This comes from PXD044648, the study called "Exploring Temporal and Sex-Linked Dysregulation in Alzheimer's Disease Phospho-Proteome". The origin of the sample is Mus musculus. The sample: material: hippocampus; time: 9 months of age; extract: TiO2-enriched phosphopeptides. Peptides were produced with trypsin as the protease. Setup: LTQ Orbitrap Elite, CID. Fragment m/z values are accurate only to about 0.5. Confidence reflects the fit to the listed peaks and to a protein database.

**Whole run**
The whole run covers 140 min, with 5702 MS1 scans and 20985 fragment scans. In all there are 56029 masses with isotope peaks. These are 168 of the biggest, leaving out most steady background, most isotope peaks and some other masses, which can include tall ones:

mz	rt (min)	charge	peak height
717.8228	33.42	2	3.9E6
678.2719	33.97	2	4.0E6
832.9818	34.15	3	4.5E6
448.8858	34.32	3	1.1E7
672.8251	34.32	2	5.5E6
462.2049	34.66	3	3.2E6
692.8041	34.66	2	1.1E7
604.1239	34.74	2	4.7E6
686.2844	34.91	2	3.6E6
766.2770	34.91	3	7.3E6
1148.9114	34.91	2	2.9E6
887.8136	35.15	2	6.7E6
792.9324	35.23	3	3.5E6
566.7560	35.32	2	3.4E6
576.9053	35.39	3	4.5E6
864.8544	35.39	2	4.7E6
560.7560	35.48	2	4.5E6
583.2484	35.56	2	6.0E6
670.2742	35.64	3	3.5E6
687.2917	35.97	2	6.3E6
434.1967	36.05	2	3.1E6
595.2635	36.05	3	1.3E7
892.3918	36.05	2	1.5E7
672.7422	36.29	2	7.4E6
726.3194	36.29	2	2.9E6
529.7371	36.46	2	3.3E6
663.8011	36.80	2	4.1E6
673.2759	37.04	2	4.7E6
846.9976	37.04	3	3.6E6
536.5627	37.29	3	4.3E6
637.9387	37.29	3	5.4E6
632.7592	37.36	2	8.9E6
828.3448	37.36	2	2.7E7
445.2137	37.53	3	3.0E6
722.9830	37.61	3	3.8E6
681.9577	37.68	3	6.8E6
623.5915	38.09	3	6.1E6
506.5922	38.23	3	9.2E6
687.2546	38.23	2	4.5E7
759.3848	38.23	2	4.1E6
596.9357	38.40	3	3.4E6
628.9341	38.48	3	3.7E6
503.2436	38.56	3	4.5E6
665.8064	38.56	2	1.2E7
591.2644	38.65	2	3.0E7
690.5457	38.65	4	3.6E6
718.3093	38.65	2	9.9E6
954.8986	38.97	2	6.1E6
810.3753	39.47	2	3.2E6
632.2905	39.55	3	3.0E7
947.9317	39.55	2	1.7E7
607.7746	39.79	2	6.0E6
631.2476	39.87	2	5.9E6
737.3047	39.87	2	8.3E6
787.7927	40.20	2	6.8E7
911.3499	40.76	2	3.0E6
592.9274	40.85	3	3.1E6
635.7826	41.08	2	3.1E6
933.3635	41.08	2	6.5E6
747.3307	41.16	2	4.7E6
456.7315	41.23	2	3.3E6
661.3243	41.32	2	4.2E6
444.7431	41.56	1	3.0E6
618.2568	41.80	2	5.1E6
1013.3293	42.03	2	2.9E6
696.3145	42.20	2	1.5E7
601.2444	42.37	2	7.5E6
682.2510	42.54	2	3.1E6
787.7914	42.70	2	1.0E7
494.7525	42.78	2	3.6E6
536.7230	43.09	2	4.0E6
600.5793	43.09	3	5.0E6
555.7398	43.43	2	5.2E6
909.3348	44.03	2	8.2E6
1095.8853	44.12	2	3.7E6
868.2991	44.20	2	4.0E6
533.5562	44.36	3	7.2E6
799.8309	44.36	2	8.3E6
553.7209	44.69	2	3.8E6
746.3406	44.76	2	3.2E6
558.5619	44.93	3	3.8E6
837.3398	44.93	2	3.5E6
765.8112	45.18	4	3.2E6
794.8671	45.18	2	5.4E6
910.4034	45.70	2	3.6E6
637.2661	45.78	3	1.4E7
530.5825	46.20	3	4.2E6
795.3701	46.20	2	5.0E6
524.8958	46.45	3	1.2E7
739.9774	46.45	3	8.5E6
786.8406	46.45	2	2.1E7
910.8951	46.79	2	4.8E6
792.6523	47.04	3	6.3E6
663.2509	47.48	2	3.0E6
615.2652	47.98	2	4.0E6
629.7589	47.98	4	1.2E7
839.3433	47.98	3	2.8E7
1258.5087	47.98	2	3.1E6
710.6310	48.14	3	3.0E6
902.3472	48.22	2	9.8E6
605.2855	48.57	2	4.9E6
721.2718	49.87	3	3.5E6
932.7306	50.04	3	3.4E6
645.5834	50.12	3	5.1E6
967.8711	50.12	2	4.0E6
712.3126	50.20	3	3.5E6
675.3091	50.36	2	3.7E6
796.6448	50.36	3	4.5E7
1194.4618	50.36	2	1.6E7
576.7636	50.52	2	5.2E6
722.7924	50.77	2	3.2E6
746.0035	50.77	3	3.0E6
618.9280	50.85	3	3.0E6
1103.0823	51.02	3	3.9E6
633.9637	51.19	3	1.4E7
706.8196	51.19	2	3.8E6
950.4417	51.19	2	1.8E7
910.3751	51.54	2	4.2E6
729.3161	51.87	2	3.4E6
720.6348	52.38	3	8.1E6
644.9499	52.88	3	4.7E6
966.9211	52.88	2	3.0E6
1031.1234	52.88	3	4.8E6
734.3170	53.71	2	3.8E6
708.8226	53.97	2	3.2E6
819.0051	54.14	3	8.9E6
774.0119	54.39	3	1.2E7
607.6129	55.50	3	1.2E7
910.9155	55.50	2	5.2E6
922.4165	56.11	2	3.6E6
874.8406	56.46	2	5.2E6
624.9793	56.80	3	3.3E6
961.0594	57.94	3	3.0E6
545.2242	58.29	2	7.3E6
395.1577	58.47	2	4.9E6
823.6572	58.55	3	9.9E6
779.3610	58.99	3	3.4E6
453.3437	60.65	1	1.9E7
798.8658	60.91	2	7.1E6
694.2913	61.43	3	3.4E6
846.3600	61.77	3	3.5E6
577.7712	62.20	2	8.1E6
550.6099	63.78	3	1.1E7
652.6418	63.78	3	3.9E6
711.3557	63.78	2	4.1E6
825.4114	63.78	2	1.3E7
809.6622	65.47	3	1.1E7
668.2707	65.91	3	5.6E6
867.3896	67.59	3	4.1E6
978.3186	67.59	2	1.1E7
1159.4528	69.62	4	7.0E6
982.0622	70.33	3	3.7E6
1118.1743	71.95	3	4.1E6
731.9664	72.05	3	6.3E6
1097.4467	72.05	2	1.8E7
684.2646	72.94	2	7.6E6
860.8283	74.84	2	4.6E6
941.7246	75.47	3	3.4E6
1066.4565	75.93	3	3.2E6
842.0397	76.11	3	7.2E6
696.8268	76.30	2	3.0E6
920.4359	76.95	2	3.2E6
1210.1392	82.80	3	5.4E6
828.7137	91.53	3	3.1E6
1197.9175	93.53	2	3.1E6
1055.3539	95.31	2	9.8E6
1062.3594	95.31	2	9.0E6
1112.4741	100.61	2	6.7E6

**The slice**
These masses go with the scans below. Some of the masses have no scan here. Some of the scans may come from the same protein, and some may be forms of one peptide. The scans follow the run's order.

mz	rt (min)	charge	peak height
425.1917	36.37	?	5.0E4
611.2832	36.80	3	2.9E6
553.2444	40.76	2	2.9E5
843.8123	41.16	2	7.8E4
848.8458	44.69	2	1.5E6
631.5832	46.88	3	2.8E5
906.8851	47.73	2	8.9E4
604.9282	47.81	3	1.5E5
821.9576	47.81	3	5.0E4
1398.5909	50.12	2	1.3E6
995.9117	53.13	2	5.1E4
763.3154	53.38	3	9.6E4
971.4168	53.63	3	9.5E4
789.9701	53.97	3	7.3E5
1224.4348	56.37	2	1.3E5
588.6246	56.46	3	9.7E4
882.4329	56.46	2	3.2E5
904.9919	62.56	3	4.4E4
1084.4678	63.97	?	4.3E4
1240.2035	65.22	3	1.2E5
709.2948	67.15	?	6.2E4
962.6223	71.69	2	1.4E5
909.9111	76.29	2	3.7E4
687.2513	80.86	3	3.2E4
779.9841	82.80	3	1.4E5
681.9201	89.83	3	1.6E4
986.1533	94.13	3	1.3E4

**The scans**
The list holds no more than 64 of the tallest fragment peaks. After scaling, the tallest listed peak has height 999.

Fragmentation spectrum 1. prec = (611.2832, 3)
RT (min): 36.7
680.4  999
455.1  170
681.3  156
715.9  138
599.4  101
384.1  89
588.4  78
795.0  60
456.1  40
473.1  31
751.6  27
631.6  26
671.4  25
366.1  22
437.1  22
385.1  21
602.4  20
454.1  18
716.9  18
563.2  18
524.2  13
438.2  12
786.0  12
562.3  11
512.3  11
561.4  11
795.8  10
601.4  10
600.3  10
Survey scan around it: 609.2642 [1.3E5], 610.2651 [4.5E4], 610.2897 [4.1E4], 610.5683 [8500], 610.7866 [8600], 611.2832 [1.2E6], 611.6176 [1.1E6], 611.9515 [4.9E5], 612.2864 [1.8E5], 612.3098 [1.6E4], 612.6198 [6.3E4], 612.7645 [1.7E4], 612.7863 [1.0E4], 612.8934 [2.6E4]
Identified fragments: b5-H2O+ or y5-H3PO4+ at 455.1, b5+ at 473.1, y13-H2O++ at 671.4, y13++ at 680.4, y14++ at 715.9, y15++ at 751.6
ID: ENSAAPSPGRPQSAS(+79.97)PAK
Assignment confidence: medium
Other candidates: ENSAAPS(+79.97)PGRPQSASPAK (very low)
The fragments leave the site open.
Source protein: Paralemmin-1 (Palm, Q9Z0P4)

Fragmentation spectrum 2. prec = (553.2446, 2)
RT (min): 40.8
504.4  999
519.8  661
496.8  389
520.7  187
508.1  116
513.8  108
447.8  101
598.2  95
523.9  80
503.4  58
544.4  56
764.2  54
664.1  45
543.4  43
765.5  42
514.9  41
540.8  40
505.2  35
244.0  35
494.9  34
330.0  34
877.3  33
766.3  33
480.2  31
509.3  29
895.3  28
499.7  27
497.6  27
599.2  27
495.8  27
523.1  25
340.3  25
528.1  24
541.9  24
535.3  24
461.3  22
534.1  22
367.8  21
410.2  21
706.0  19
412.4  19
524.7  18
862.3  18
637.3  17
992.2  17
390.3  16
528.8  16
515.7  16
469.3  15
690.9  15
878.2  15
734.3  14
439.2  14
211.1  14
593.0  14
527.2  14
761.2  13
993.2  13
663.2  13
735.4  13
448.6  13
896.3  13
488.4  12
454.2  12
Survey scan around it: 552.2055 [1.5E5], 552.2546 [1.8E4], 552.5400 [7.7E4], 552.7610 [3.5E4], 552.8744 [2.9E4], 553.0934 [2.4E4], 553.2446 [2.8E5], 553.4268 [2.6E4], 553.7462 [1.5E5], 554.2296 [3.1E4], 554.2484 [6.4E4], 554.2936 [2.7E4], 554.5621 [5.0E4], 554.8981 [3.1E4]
Identified fragments: y2+ at 244.0, b3+ at 340.3, y4-H3PO4+ at 410.2, y8-H3PO4++ at 447.8, y8++ at 496.8, prec-H3PO4++ at 504.4, y4+ at 508.1, y4+ isotope at 509.3, b5+ at 598.2, b5+ isotope at 599.2, b7-H3PO4+ at 764.2, y7-H2O+ at 877.3, y7+ at 895.3, y7+ isotope at 896.3
ID: LPEEEPS(+79.97)PK
Assignment confidence: high
Source protein: Formin-2 (Fmn2, Q9JL04)

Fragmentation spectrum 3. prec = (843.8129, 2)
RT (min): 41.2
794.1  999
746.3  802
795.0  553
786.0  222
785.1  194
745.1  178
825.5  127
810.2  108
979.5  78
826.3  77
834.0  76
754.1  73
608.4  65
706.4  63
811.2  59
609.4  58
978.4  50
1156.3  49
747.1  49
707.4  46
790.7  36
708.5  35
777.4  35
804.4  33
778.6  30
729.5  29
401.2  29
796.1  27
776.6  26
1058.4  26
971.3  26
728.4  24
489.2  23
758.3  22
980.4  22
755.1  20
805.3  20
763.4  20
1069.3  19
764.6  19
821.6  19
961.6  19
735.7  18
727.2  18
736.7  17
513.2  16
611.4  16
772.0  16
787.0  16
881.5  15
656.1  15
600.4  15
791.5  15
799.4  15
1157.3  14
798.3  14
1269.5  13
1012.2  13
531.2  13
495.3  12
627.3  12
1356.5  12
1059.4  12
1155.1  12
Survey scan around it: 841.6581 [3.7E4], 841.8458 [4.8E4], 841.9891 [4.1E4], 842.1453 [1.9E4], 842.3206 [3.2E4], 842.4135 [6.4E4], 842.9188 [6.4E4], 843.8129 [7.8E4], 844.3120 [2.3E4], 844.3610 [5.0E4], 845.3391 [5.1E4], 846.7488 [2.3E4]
Identified fragments: y13++ at 729.5, y6+ at 810.2, y6+ isotope at 811.2, y9-H3PO4+ at 971.3, y10-H3PO4+ at 1058.4, y10-H3PO4+ isotope at 1059.4, y10+ at 1156.3, y10+ isotope at 1157.3
ID: ASATSLSGSDS(+79.97)ET(+79.97)EGK
Assignment confidence: low
Other candidates: ASATSLSGS(+79.97)DSET(+79.97)EGK (very low); ASATSLSGS(+79.97)DS(+79.97)ETEGK (very low)
The fragments leave the site open.
Source protein: Cap-specific mRNA (nucleoside-2'-O-)-methyltransferase 1 (Cmtr1, Q9DBC3)

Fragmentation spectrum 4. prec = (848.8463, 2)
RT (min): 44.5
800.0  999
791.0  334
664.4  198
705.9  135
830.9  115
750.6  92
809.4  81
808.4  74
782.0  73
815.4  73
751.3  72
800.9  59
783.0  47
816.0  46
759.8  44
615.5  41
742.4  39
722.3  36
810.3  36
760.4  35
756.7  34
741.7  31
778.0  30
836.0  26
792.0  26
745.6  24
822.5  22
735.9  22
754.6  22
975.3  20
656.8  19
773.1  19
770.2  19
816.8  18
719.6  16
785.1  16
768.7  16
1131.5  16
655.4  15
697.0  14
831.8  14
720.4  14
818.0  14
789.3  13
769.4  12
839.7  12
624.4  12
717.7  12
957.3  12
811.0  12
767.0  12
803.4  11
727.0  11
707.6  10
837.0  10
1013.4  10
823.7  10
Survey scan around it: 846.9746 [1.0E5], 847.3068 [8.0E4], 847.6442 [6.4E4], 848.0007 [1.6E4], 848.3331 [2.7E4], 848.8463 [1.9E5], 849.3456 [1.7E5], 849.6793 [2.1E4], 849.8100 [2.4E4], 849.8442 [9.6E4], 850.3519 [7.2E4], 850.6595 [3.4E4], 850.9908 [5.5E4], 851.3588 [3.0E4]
Identified fragments: b6-H3PO4+ at 624.4, y12++ at 664.4, y13-H3PO4++ at 705.9, b6+ at 722.3, prec-H3PO4++ at 800.0, y8+ at 808.4
ID: TST(+79.97)PVRS(+79.97)PGGSTMMK
Assignment confidence: medium
Other candidates: TST(+79.97)PVRSPGGS(+79.97)TMMK (very low); TST(+79.97)PVRSPGGST(+79.97)MMK (very low)
The fragments leave the site open.
Source protein: Paralemmin-1 (Palm, Q9Z0P4)

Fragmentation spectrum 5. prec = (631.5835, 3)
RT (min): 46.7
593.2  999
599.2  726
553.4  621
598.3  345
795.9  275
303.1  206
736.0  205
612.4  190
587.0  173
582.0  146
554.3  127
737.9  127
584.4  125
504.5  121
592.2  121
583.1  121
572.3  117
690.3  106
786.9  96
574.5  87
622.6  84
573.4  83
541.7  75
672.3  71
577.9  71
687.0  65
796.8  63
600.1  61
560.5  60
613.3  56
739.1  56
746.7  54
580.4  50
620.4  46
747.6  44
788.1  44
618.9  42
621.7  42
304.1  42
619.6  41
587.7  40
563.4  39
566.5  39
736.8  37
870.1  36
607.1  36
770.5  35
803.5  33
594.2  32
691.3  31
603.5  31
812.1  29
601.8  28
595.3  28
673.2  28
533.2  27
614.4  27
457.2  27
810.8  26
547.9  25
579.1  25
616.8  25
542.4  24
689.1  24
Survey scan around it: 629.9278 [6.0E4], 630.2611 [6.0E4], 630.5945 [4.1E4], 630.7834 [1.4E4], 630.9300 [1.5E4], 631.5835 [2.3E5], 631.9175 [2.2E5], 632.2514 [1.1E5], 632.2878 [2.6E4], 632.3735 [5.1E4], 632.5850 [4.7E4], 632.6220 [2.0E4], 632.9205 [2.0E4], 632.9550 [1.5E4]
Identified fragments: y2+ at 303.1, y4-H2O+ at 457.2, y9-H3PO4++ or y8++ at 504.5, y9++ at 553.4, y5+ at 572.3, prec-H3PO4+++ at 599.2, b11-H3PO4++ at 612.4, b7-H3PO4+ at 690.3, b7-H3PO4+ isotope at 691.3, y12++ at 736.0, b14-H2O++ at 786.9, b14++ at 795.9
ID: GPTS(+79.97)PST(+79.97)PRIS(+79.97)PGDQR
Assignment confidence: medium
Other candidates: GPTS(+79.97)PS(+79.97)TPRIS(+79.97)PGDQR (very low); GPT(+79.97)SPST(+79.97)PRIS(+79.97)PGDQR (very low)
The fragments leave the site open.
Source protein: Neural proliferation differentiation and control protein 1 (Npdc1, Q64322)

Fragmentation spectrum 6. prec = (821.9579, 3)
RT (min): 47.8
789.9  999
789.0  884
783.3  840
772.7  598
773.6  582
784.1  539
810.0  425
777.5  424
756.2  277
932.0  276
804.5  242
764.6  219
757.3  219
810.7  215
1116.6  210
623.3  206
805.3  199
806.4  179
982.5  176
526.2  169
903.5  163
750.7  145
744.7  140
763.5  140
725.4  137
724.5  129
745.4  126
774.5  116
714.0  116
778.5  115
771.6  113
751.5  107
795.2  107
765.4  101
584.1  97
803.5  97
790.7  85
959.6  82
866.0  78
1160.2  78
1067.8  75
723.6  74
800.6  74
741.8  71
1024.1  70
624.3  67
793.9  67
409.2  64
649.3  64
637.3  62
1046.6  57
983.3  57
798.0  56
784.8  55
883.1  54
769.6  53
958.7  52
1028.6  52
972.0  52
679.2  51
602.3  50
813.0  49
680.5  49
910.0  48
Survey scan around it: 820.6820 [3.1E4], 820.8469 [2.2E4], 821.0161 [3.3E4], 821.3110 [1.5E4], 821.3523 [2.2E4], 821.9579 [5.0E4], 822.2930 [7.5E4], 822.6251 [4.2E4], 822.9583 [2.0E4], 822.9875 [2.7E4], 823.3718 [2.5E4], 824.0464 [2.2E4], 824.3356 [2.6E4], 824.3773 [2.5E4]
Identified fragments: y3+ at 409.2, b5-H2O+ at 584.1, b5+ at 602.3, y10++ at 623.3, y5+ at 637.3, y11++ at 714.0, b13-H3PO4++ at 750.7, b7+ at 756.2, prec-H3PO4+++ at 789.0, y12++ at 804.5, y14++ at 903.5, y15++ at 932.0, b16++ at 972.0, y16++ at 982.5, b17++ at 1028.6, y17++ at 1046.6
ID: EENQTGPTT(+79.97)T(+79.97)PS(+79.97)DTQDLDM(+15.99)K
Assignment confidence: very low
Other candidates: EENQTGPT(+79.97)TT(+79.97)PS(+79.97)DTQDLDM(+15.99)K (very low); EENQTGPT(+79.97)T(+79.97)TPS(+79.97)DTQDLDM(+15.99)K (very low); EENQTGPTT(+79.97)T(+79.97)PSDT(+79.97)QDLDM(+15.99)K (very low)
The fragments leave the site open.
Source protein: Paralemmin-1 (Palm, Q9Z0P4)

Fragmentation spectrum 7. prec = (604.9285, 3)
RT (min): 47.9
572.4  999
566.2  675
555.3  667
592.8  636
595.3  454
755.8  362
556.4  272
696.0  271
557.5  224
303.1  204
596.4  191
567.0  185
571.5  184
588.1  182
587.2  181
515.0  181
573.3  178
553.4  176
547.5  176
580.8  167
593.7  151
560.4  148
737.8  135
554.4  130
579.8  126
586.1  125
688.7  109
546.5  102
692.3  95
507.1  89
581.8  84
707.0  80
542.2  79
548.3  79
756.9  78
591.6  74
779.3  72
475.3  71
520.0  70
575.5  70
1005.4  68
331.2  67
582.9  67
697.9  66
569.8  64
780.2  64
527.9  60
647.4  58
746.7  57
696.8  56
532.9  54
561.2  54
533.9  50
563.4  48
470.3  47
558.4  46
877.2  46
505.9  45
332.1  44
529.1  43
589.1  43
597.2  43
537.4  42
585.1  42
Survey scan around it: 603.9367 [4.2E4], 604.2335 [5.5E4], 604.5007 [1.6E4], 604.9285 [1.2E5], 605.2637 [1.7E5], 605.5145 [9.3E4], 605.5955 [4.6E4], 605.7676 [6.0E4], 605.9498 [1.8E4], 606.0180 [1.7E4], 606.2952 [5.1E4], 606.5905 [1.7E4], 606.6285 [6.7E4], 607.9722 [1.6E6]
Identified fragments: y2+ at 303.1, y4+ at 475.3, y9++ at 553.4, y15+++ at 586.1, y12++ at 696.0, b14-H3PO4++ at 707.0, b14++ at 755.8, y13++ at 779.3
ID: GPTS(+79.97)PSTPRIS(+79.97)PGDQR
Assignment confidence: fairly high
Source protein: Neural proliferation differentiation and control protein 1 (Npdc1, Q64322)

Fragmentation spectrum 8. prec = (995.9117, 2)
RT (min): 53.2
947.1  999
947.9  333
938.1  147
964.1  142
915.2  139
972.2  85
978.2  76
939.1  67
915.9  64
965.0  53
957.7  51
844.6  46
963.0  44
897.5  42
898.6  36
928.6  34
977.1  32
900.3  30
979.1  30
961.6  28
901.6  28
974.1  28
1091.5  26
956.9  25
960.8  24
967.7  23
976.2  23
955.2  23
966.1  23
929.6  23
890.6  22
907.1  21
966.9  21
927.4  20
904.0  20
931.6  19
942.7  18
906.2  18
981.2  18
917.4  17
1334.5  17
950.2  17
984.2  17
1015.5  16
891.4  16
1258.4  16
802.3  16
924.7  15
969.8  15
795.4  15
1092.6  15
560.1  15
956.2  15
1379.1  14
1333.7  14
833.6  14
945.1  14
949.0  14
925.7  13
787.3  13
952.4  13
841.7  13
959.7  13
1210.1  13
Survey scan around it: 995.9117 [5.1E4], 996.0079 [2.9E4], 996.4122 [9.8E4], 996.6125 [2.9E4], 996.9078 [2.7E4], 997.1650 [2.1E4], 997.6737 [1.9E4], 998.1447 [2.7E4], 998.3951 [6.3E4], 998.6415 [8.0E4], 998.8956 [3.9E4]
Identified fragments: y8+ at 900.3, y9-H3PO4+ at 917.4, prec-H3PO4++ at 947.1, b10+ at 1091.5, b10+ isotope at 1092.6
ID: LPM(+15.99)GSQC(+57.02)SVDLES(+79.97)ASGEK
Assignment confidence: low
Other candidates: LPM(+15.99)GSQC(+57.02)SVDLESAS(+79.97)GEK (low)
The fragments leave the site open.
Source protein: Tenascin (Tnc, Q80YX1)

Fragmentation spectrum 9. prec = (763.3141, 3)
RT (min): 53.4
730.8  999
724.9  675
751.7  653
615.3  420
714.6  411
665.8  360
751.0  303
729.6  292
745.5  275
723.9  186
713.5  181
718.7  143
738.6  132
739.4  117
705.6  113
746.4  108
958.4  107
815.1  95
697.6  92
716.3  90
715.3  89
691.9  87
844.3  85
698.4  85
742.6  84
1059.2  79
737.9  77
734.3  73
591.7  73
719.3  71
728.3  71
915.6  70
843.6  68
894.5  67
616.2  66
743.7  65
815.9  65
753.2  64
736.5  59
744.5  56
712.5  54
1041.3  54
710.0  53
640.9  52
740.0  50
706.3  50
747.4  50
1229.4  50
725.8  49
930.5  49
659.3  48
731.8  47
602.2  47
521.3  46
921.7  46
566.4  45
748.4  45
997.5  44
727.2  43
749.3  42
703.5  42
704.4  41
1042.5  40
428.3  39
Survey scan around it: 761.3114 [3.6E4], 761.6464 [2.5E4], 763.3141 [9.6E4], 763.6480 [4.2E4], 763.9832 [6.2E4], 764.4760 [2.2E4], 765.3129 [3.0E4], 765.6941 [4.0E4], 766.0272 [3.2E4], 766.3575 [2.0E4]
Identified fragments: y10-H3PO4++ at 566.4, b5+ at 602.2, y10++ at 615.3, b6+ at 659.3, y11++ at 665.8, y12++ at 716.3, prec-H3PO4+++ at 730.8, y15++ at 844.3, y16++ at 894.5, b9+ or y17++ at 958.4, y10+ at 1229.4
ID: EENQTGPTTTPS(+79.97)DTQDLDMK
Assignment confidence: low
Other candidates: EENQTGPTTTPSDT(+79.97)QDLDMK (very low)
The fragments leave the site open.
Source protein: Paralemmin-1 (Palm, Q9Z0P4)

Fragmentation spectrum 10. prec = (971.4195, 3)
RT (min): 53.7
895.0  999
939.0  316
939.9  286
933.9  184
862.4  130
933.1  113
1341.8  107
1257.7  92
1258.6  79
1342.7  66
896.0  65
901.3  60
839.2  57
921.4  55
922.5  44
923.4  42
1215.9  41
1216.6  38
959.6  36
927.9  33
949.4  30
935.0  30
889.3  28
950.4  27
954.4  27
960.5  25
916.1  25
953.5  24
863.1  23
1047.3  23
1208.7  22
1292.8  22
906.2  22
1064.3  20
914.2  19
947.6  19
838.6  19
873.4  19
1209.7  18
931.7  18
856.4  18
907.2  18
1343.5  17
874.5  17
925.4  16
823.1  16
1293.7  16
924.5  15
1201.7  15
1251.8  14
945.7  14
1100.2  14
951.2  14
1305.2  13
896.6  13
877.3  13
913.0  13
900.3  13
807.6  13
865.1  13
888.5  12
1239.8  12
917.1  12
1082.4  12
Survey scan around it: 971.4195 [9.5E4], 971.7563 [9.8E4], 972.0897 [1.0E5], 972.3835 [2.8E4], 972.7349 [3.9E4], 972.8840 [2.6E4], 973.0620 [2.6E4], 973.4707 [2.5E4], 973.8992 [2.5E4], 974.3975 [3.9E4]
Identified fragments: y23+++ or y24-H3PO4+++ at 862.4, y24+++ at 895.0, y16++ at 916.1, prec-H3PO4+++ at 939.0, b9+ at 953.5, y22-H3PO4++ at 1208.7, y22++ at 1257.7, y24-H3PO4++ at 1292.8, y24++ at 1341.8
ID: TEPAPAEEQEPAEGTDQARLS(+79.97)ADYEK
Assignment confidence: low
Other candidates: TEPAPAEEQEPAEGTDQARLSADY(+79.97)EK (very low); TEPAPAEEQEPAEGT(+79.97)DQARLSADYEK (very low)
The fragments leave the site open.
Source protein: A-kinase anchor protein 12 (Akap12, Q9WTQ5), if the peptide is right

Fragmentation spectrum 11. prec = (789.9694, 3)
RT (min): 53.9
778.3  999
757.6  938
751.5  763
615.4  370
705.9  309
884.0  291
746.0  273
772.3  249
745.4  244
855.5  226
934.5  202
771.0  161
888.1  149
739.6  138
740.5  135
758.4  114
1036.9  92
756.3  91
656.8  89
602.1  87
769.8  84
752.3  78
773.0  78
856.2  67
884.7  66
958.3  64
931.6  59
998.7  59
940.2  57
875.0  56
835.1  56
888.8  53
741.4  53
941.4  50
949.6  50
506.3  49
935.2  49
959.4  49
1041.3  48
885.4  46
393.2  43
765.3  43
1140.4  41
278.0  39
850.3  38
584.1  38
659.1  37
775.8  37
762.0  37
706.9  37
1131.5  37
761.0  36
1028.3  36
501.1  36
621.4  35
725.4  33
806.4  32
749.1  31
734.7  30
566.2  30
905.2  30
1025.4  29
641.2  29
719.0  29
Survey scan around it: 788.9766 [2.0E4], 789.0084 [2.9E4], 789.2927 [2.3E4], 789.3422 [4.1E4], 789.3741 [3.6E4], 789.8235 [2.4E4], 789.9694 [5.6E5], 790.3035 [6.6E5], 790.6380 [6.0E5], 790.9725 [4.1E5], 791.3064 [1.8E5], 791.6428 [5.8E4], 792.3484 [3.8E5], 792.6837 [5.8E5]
Identified fragments: y3+ at 393.2, b4+ at 501.1, y4+ at 506.3, y10-H3PO4++ at 566.2, b5+ at 602.1, y10++ at 615.4, y5+ at 621.4, y11-H3PO4++ at 656.8, b6+ at 659.1, y11++ at 705.9, b7+ or y12++ at 756.3, prec-H3PO4+++ at 757.6, y14-H3PO4++ at 806.4, y15-H3PO4++ at 835.1, y7+ at 850.3, y14++ at 855.5, y15++ at 884.0, y16++ at 934.5, y17-H3PO4++ at 949.6, b9+ at 958.3, b9+ isotope at 959.4, b18-H2O++ at 1036.9, y10-H3PO4+ at 1131.5
ID: EENQTGPTTT(+79.97)PS(+79.97)DTQDLDMK
Assignment confidence: medium
Other candidates: EENQTGPTTT(+79.97)PSDT(+79.97)QDLDMK (very low)
The fragments leave the site open.
Source protein: Paralemmin-1 (Palm, Q9Z0P4)

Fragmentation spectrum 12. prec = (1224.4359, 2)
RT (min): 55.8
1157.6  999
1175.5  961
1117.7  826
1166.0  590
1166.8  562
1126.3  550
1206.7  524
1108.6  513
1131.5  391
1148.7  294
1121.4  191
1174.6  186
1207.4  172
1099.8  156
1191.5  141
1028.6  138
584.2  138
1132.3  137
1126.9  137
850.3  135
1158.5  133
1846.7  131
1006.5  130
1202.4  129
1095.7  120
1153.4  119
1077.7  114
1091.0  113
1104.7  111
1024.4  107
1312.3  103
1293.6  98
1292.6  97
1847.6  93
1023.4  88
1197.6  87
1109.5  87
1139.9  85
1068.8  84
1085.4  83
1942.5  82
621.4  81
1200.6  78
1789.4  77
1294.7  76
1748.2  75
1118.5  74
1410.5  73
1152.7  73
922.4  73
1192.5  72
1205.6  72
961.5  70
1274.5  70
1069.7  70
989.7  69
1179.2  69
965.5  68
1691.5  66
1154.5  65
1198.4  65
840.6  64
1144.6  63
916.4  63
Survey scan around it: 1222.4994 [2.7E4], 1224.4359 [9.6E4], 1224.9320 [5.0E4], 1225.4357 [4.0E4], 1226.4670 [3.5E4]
Identified fragments: b5-H2O+ at 584.2, y5+ at 621.4, y7+ at 850.3, y8+ at 965.5, y18++ at 1095.7, b10-H3PO4+ at 1121.4, y10-H3PO4+ at 1131.5, prec-H3PO4++ at 1175.5, b10-NH3+ at 1202.4, y11-H3PO4+ at 1312.3, y11+ at 1410.5, y14-H3PO4+ at 1691.5, y14+ at 1789.4, y15+ at 1846.7, y15+ isotope at 1847.6, b16+ at 1942.5
ID: EENQTGPT(+79.97)TT(+79.97)PS(+79.97)DTQDLDMK
Assignment confidence: low
Other candidates: EENQTGPTT(+79.97)T(+79.97)PS(+79.97)DTQDLDMK (very low); EENQTGPT(+79.97)T(+79.97)TPS(+79.97)DTQDLDMK (very low)
The fragments leave the site open.
Source protein: Paralemmin-1 (Palm, Q9Z0P4)

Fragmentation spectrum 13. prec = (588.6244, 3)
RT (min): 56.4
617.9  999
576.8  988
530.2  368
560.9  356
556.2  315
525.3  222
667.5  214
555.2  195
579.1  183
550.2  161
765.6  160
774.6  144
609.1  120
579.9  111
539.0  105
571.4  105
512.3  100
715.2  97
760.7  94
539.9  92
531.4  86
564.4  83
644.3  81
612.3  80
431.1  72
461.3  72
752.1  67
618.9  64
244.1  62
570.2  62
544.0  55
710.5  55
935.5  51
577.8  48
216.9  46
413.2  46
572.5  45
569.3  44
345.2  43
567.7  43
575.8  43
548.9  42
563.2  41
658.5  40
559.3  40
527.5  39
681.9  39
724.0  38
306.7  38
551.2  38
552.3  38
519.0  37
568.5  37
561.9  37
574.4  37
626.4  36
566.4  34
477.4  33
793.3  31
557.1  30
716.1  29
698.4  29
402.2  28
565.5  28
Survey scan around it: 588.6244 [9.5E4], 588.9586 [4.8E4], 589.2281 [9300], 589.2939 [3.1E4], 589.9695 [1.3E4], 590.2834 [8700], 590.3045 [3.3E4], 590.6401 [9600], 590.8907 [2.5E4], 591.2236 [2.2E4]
Identified fragments: y2+ at 244.1, y3+ at 345.2, y4+ at 402.2, b4+ at 431.1, y8++ at 461.3, b5-H2O+ or y10-H3PO4++ at 512.3, y9++ at 525.3, b5+ at 530.2, b5+ isotope at 531.4, prec-H3PO4+++ at 556.2, y10++ at 560.9, b10++ at 576.8, y6+ at 612.3, y11++ at 617.9, b6+ at 644.3, y12++ at 667.5, b14++ or b15-H3PO4++ at 760.7, y14-H2O++ at 765.6, y14++ at 774.6, y7+ at 793.3
ID: SETLVNAQQT(+79.97)PLGTPK
Assignment confidence: high
Source protein: Paralemmin-1 (Palm, Q9Z0P4)

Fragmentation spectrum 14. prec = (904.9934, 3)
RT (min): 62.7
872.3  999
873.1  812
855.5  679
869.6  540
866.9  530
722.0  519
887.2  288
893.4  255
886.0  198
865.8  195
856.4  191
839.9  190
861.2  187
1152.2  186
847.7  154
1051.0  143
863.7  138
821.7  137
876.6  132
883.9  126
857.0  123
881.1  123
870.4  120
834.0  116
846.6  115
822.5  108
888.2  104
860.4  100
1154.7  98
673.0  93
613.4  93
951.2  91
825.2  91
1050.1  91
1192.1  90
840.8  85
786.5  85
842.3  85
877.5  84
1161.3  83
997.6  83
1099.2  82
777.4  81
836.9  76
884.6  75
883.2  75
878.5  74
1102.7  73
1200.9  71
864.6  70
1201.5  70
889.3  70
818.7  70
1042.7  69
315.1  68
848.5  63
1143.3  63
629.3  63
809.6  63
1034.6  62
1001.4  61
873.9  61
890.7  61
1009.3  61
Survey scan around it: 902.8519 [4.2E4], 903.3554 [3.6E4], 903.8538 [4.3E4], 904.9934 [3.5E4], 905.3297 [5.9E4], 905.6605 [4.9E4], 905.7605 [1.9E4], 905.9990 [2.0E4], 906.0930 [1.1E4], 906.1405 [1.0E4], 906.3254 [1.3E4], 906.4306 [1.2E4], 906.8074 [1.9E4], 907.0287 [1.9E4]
Identified fragments: y12-H3PO4++ or y17+++ at 673.0, y12++ at 722.0, y13++ at 786.5, y14++ or b15-H3PO4++ at 821.7, y22+++ at 866.9, prec-H3PO4+++ at 872.3, y16++ at 951.2, b18++ or y18-H2O++ at 1050.1
ID: DGS(+79.97)EQTDEEAEGPFS(+79.97)DDEMVTHK
Assignment confidence: very low
Other candidates: DGSEQT(+79.97)DEEAEGPFS(+79.97)DDEMVTHK (very low); DGSEQT(+79.97)DEEAEGPFSDDEMVT(+79.97)HK (very low); DGS(+79.97)EQTDEEAEGPFSDDEMVT(+79.97)HK (very low)
The fragments leave the site open.
Source protein: Receptor expression-enhancing protein 3 (Reep3, Q99KK1), if the peptide is right

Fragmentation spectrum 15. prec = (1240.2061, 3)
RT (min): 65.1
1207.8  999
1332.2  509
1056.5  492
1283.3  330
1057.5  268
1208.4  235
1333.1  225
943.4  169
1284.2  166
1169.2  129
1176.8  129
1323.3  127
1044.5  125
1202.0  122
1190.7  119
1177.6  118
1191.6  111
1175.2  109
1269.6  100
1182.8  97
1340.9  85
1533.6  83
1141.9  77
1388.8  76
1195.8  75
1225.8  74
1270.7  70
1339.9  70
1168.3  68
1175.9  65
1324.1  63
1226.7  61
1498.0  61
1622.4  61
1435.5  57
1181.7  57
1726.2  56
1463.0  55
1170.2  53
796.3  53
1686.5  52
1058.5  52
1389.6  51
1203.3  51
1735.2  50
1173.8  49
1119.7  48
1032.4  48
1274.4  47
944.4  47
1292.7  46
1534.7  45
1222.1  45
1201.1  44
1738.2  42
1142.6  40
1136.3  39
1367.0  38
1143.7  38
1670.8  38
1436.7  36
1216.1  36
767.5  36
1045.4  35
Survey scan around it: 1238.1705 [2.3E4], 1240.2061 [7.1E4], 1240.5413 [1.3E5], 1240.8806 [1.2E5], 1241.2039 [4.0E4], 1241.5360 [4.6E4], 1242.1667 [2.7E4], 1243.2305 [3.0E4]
Identified fragments: b7+ at 796.3, b8+ at 943.4, b8+ isotope at 944.4, y17-H3PO4++ at 1032.4, b18-H3PO4++ at 1044.5, b9+ at 1056.5, b9+ isotope at 1057.5, y19-H3PO4++ at 1119.7, b19++ at 1141.9, b20-H3PO4++ or y20-H3PO4++ at 1176.8, prec-H3PO4+++ at 1207.8, y11+ at 1269.6, y11+ isotope at 1270.7, y21++ or y22-H3PO4++ at 1283.3, y22++ at 1332.2, b23++ at 1367.0, y23++ at 1388.8, y13+ at 1533.6, y13+ isotope at 1534.7
ID: LHESEEAFIPDDSSQYRT(+79.97)PS(+79.97)PGEQQQVQEVK
Assignment confidence: low
Other candidates: LHESEEAFIPDDS(+79.97)SQYRTPS(+79.97)PGEQQQVQEVK (very low); LHESEEAFIPDDSS(+79.97)QYRTPS(+79.97)PGEQQQVQEVK (very low); LHESEEAFIPDDSSQY(+79.97)RTPS(+79.97)PGEQQQVQEVK (very low)
The fragments leave the site open.
Source protein: Small membrane A-kinase anchor protein (Q9CPS8)

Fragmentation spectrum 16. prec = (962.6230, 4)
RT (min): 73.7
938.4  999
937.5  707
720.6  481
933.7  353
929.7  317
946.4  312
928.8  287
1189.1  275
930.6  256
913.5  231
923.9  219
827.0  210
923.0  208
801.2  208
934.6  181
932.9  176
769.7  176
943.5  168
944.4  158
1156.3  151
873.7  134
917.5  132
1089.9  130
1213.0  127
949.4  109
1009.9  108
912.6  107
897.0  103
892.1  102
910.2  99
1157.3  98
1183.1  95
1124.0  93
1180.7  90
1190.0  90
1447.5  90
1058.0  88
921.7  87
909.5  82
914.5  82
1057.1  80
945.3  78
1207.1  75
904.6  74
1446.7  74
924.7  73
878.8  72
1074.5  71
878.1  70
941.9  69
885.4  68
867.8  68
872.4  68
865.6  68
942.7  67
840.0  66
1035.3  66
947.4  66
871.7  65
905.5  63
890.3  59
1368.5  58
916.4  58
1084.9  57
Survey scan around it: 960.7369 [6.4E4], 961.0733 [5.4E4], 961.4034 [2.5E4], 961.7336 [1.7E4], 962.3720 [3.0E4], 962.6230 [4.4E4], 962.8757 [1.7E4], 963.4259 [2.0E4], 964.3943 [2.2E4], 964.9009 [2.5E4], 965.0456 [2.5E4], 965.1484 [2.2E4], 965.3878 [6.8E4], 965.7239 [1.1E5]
Identified fragments: none
ID: unknown

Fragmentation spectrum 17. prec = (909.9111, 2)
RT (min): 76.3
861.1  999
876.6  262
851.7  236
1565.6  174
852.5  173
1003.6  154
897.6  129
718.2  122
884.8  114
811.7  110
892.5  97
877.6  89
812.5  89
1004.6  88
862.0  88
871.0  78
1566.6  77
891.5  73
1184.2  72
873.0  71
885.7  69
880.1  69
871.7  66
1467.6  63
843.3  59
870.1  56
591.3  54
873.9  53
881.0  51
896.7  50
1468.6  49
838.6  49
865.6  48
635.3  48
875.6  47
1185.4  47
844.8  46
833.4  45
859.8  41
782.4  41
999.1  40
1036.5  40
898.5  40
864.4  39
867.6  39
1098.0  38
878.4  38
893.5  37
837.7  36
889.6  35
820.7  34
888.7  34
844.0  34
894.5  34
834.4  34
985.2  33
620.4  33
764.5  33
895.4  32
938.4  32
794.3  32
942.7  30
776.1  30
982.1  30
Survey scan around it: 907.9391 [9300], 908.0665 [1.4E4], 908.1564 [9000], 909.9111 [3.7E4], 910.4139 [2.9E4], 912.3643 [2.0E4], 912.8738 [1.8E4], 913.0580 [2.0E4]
Identified fragments: none
ID: no confident match

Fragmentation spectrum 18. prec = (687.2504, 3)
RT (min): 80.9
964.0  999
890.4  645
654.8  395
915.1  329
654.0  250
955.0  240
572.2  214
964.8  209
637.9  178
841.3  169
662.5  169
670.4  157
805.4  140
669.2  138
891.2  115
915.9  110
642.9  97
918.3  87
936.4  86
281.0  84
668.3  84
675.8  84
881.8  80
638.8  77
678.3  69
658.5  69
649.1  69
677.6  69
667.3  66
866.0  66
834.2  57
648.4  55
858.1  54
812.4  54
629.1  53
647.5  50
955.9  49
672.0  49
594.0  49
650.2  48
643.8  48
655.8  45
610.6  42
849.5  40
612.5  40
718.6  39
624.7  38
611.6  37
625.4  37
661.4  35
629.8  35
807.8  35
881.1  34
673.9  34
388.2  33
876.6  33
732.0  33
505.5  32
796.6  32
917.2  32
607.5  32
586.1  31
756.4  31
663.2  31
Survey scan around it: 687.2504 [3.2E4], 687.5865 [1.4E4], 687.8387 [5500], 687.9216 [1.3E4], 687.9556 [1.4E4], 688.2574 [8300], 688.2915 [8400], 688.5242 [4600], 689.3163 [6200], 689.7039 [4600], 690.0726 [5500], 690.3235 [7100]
Identified fragments: y2+ at 281.0, b9++ at 572.2, b10++ at 629.8, prec-H3PO4+++ at 654.8, b13-H3PO4++ at 756.4, b13++ at 805.4, b6+ at 812.4, b15-H3PO4++ at 841.3, b15++ at 890.4, b16-H3PO4++ at 915.1, b16-H2O++ at 955.0, b16++ at 964.0
ID: KEES(+79.97)EESEDDM(+15.99)GFGLFD
Assignment confidence: medium
Other candidates: KEESEES(+79.97)EDDM(+15.99)GFGLFD (very low)
The fragments leave the site open.
Source protein: Large ribosomal subunit protein P1 (Rplp1, P47955)

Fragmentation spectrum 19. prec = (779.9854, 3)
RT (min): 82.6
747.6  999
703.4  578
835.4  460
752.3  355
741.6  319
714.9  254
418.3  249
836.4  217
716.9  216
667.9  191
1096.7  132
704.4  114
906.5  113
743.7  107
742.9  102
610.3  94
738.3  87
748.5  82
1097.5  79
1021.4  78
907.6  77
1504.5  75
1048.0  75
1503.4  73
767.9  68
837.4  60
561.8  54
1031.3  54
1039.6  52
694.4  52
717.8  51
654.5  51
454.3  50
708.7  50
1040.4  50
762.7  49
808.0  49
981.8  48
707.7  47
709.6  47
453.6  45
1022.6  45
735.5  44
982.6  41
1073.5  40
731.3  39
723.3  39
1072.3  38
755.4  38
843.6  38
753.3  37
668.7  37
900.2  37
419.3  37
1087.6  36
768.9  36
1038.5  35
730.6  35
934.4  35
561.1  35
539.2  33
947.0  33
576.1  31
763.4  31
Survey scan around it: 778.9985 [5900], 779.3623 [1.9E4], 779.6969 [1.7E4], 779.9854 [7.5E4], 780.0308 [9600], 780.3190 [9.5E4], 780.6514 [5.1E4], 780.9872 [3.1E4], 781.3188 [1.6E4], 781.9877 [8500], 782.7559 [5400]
Identified fragments: y7++ at 418.3, b10-H3PO4++ at 610.3, b11-H3PO4++ at 667.9, b12-H3PO4++ at 703.4, b11++ or y12-H2O++ at 716.9, y6+ at 738.3, b12-H2O++ or b12-NH3++ at 743.7, prec-H3PO4+++ at 747.6, b12++ at 752.3, y7+ at 835.4, y7+ isotope at 836.4, y8+ at 906.5, y8+ isotope at 907.6, b16-H3PO4++ at 934.4, y9+ at 1021.4, y9+ isotope at 1022.6, b9-H3PO4+ at 1072.3, b18++ at 1096.7, b12+ at 1503.4, b12+ isotope at 1504.5
ID: HYTVGS(+79.97)YDS(+79.97)FDAPSDYIIK
Assignment confidence: very low
Other candidates: HYT(+79.97)VGSYDS(+79.97)FDAPSDYIIK (very low); HYT(+79.97)VGS(+79.97)YDSFDAPSDYIIK (very low); HYTVGSY(+79.97)DS(+79.97)FDAPSDYIIK (very low)
The fragments leave the site open.
Source protein: SH3 and multiple ankyrin repeat domains protein 1 (Shank1, D3YZU5), if the peptide is right

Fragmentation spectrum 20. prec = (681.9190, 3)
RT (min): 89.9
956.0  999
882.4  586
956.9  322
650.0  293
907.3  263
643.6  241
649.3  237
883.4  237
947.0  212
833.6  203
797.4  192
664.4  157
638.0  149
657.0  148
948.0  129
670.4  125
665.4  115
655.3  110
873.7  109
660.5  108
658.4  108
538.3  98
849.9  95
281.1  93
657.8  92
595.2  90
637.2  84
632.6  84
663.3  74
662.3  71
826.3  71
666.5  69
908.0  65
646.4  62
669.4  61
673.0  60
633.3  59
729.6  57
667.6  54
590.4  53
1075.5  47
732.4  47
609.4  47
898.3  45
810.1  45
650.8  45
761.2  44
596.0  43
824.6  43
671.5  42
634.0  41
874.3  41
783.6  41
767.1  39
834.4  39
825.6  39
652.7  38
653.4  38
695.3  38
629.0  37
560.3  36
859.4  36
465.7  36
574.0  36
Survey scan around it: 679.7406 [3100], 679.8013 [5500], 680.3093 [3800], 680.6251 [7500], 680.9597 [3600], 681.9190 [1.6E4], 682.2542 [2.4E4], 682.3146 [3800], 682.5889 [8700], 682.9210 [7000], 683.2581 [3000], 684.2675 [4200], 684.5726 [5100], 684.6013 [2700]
Identified fragments: y2+ at 281.1, b8-H3PO4++ at 465.7, y6-H2O+ at 637.2, b11-H3PO4++ at 646.4, prec-H3PO4+++ at 649.3, y6+ at 655.3, b11++ at 695.3, b6+ at 732.4, b13++ at 797.4, b15-H3PO4++ at 833.6, b15++ at 882.4, b16-H3PO4++ at 907.3, b16-H2O++ at 947.0, b16++ at 956.0
ID: KEESEES(+79.97)EDDMGFGLFD
Assignment confidence: medium
Other candidates: KEES(+79.97)EESEDDMGFGLFD (very low)
The fragments leave the site open.
Source protein: Large ribosomal subunit protein P1 (Rplp1, P47955)

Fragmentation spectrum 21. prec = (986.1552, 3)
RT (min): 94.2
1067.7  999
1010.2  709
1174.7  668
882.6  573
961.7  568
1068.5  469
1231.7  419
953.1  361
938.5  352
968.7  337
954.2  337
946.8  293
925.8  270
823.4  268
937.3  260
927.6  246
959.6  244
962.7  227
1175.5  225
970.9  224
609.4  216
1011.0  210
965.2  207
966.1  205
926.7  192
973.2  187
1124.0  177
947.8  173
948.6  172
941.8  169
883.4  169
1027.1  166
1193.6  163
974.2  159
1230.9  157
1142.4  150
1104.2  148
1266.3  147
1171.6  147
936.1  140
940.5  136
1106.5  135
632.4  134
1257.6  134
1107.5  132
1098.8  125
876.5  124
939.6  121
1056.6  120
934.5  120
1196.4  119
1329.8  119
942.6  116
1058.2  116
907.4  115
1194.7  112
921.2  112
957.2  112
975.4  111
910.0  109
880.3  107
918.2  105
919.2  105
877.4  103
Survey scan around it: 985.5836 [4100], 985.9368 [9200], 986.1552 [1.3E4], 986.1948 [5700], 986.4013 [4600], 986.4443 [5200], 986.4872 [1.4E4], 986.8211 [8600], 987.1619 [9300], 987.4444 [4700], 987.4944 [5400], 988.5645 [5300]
Identified fragments: b6+ at 609.4, y5+ at 632.4, b8+ at 823.4, y15++ at 882.6, y16++ at 925.8, b9+ at 938.5, b9+ isotope at 939.6, y8+ at 959.6, y17++ at 961.7, y18++ at 1010.2, y19++ at 1067.7, y20++ at 1124.0, y21++ at 1174.7, b12+ at 1193.6, b12+ isotope at 1194.7
ID: ADLPVITIDPASPQS(+79.97)PESVDLVNEELK
Assignment confidence: fairly high
Source protein: Sodium/hydrogen exchanger 1 (Slc9a1, Q61165)

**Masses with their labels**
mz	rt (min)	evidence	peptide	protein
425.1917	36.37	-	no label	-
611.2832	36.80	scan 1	ENSAAPSPGRPQSAS(+79.97)PAK (site uncertain)	Palm
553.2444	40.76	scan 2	LPEEEPS(+79.97)PK	Fmn2
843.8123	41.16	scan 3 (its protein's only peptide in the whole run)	ASATSLSGSDS(+79.97)ET(+79.97)EGK (site uncertain)	Cmtr1 (rests on one peptide)
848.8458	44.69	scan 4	TST(+79.97)PVRS(+79.97)PGGSTMMK (site uncertain)	Palm
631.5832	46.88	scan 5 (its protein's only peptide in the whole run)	GPTS(+79.97)PST(+79.97)PRIS(+79.97)PGDQR (site uncertain)	Npdc1 (rests on one peptide)
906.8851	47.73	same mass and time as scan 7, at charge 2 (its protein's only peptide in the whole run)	GPTS(+79.97)PSTPRIS(+79.97)PGDQR	Npdc1 (rests on one peptide)
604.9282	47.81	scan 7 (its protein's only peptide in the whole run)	GPTS(+79.97)PSTPRIS(+79.97)PGDQR	Npdc1 (rests on one peptide)
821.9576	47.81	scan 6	EENQTGPTT(+79.97)T(+79.97)PS(+79.97)DTQDLDM(+15.99)K (site uncertain)	Palm
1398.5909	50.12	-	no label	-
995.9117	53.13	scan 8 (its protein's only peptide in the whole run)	LPM(+15.99)GSQC(+57.02)SVDLES(+79.97)ASGEK (site uncertain)	Tnc (rests on one peptide)
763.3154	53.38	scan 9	EENQTGPTTTPS(+79.97)DTQDLDMK (site uncertain)	Palm
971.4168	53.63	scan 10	TEPAPAEEQEPAEGTDQARLS(+79.97)ADYEK (only a guess)	Akap12, if the peptide is right
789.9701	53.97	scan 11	EENQTGPTTT(+79.97)PS(+79.97)DTQDLDMK (site uncertain)	Palm
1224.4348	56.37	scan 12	EENQTGPT(+79.97)TT(+79.97)PS(+79.97)DTQDLDMK (site uncertain)	Palm
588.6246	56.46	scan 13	SETLVNAQQT(+79.97)PLGTPK	Palm
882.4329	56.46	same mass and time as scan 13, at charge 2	SETLVNAQQT(+79.97)PLGTPK	Palm
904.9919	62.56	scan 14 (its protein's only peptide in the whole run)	DGS(+79.97)EQTDEEAEGPFS(+79.97)DDEMVTHK (only a guess)	Reep3, if the peptide is right (rests on one peptide)
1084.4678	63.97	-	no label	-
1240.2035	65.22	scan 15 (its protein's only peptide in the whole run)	LHESEEAFIPDDSSQYRT(+79.97)PS(+79.97)PGEQQQVQEVK (site uncertain)	Small membrane A-kinase anchor protein (Q9CPS8) (rests on one peptide)
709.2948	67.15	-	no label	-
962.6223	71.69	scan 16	no label	-
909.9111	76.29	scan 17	no label	-
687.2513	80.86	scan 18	KEES(+79.97)EESEDDM(+15.99)GFGLFD (site uncertain)	Rplp1
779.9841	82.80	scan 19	HYTVGS(+79.97)YDS(+79.97)FDAPSDYIIK (only a guess)	Shank1, if the peptide is right
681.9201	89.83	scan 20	KEESEES(+79.97)EDDMGFGLFD (site uncertain)	Rplp1
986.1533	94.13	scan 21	ADLPVITIDPASPQS(+79.97)PESVDLVNEELK	Slc9a1

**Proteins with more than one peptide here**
- Scans 1, 4, 6, 9, 11, 12 and 13: 4 peptides of Paralemmin-1 (Palm, Q9Z0P4). These scans cover residues 110-127, 132-147, 151-165 and 354-373 of its 383 residues.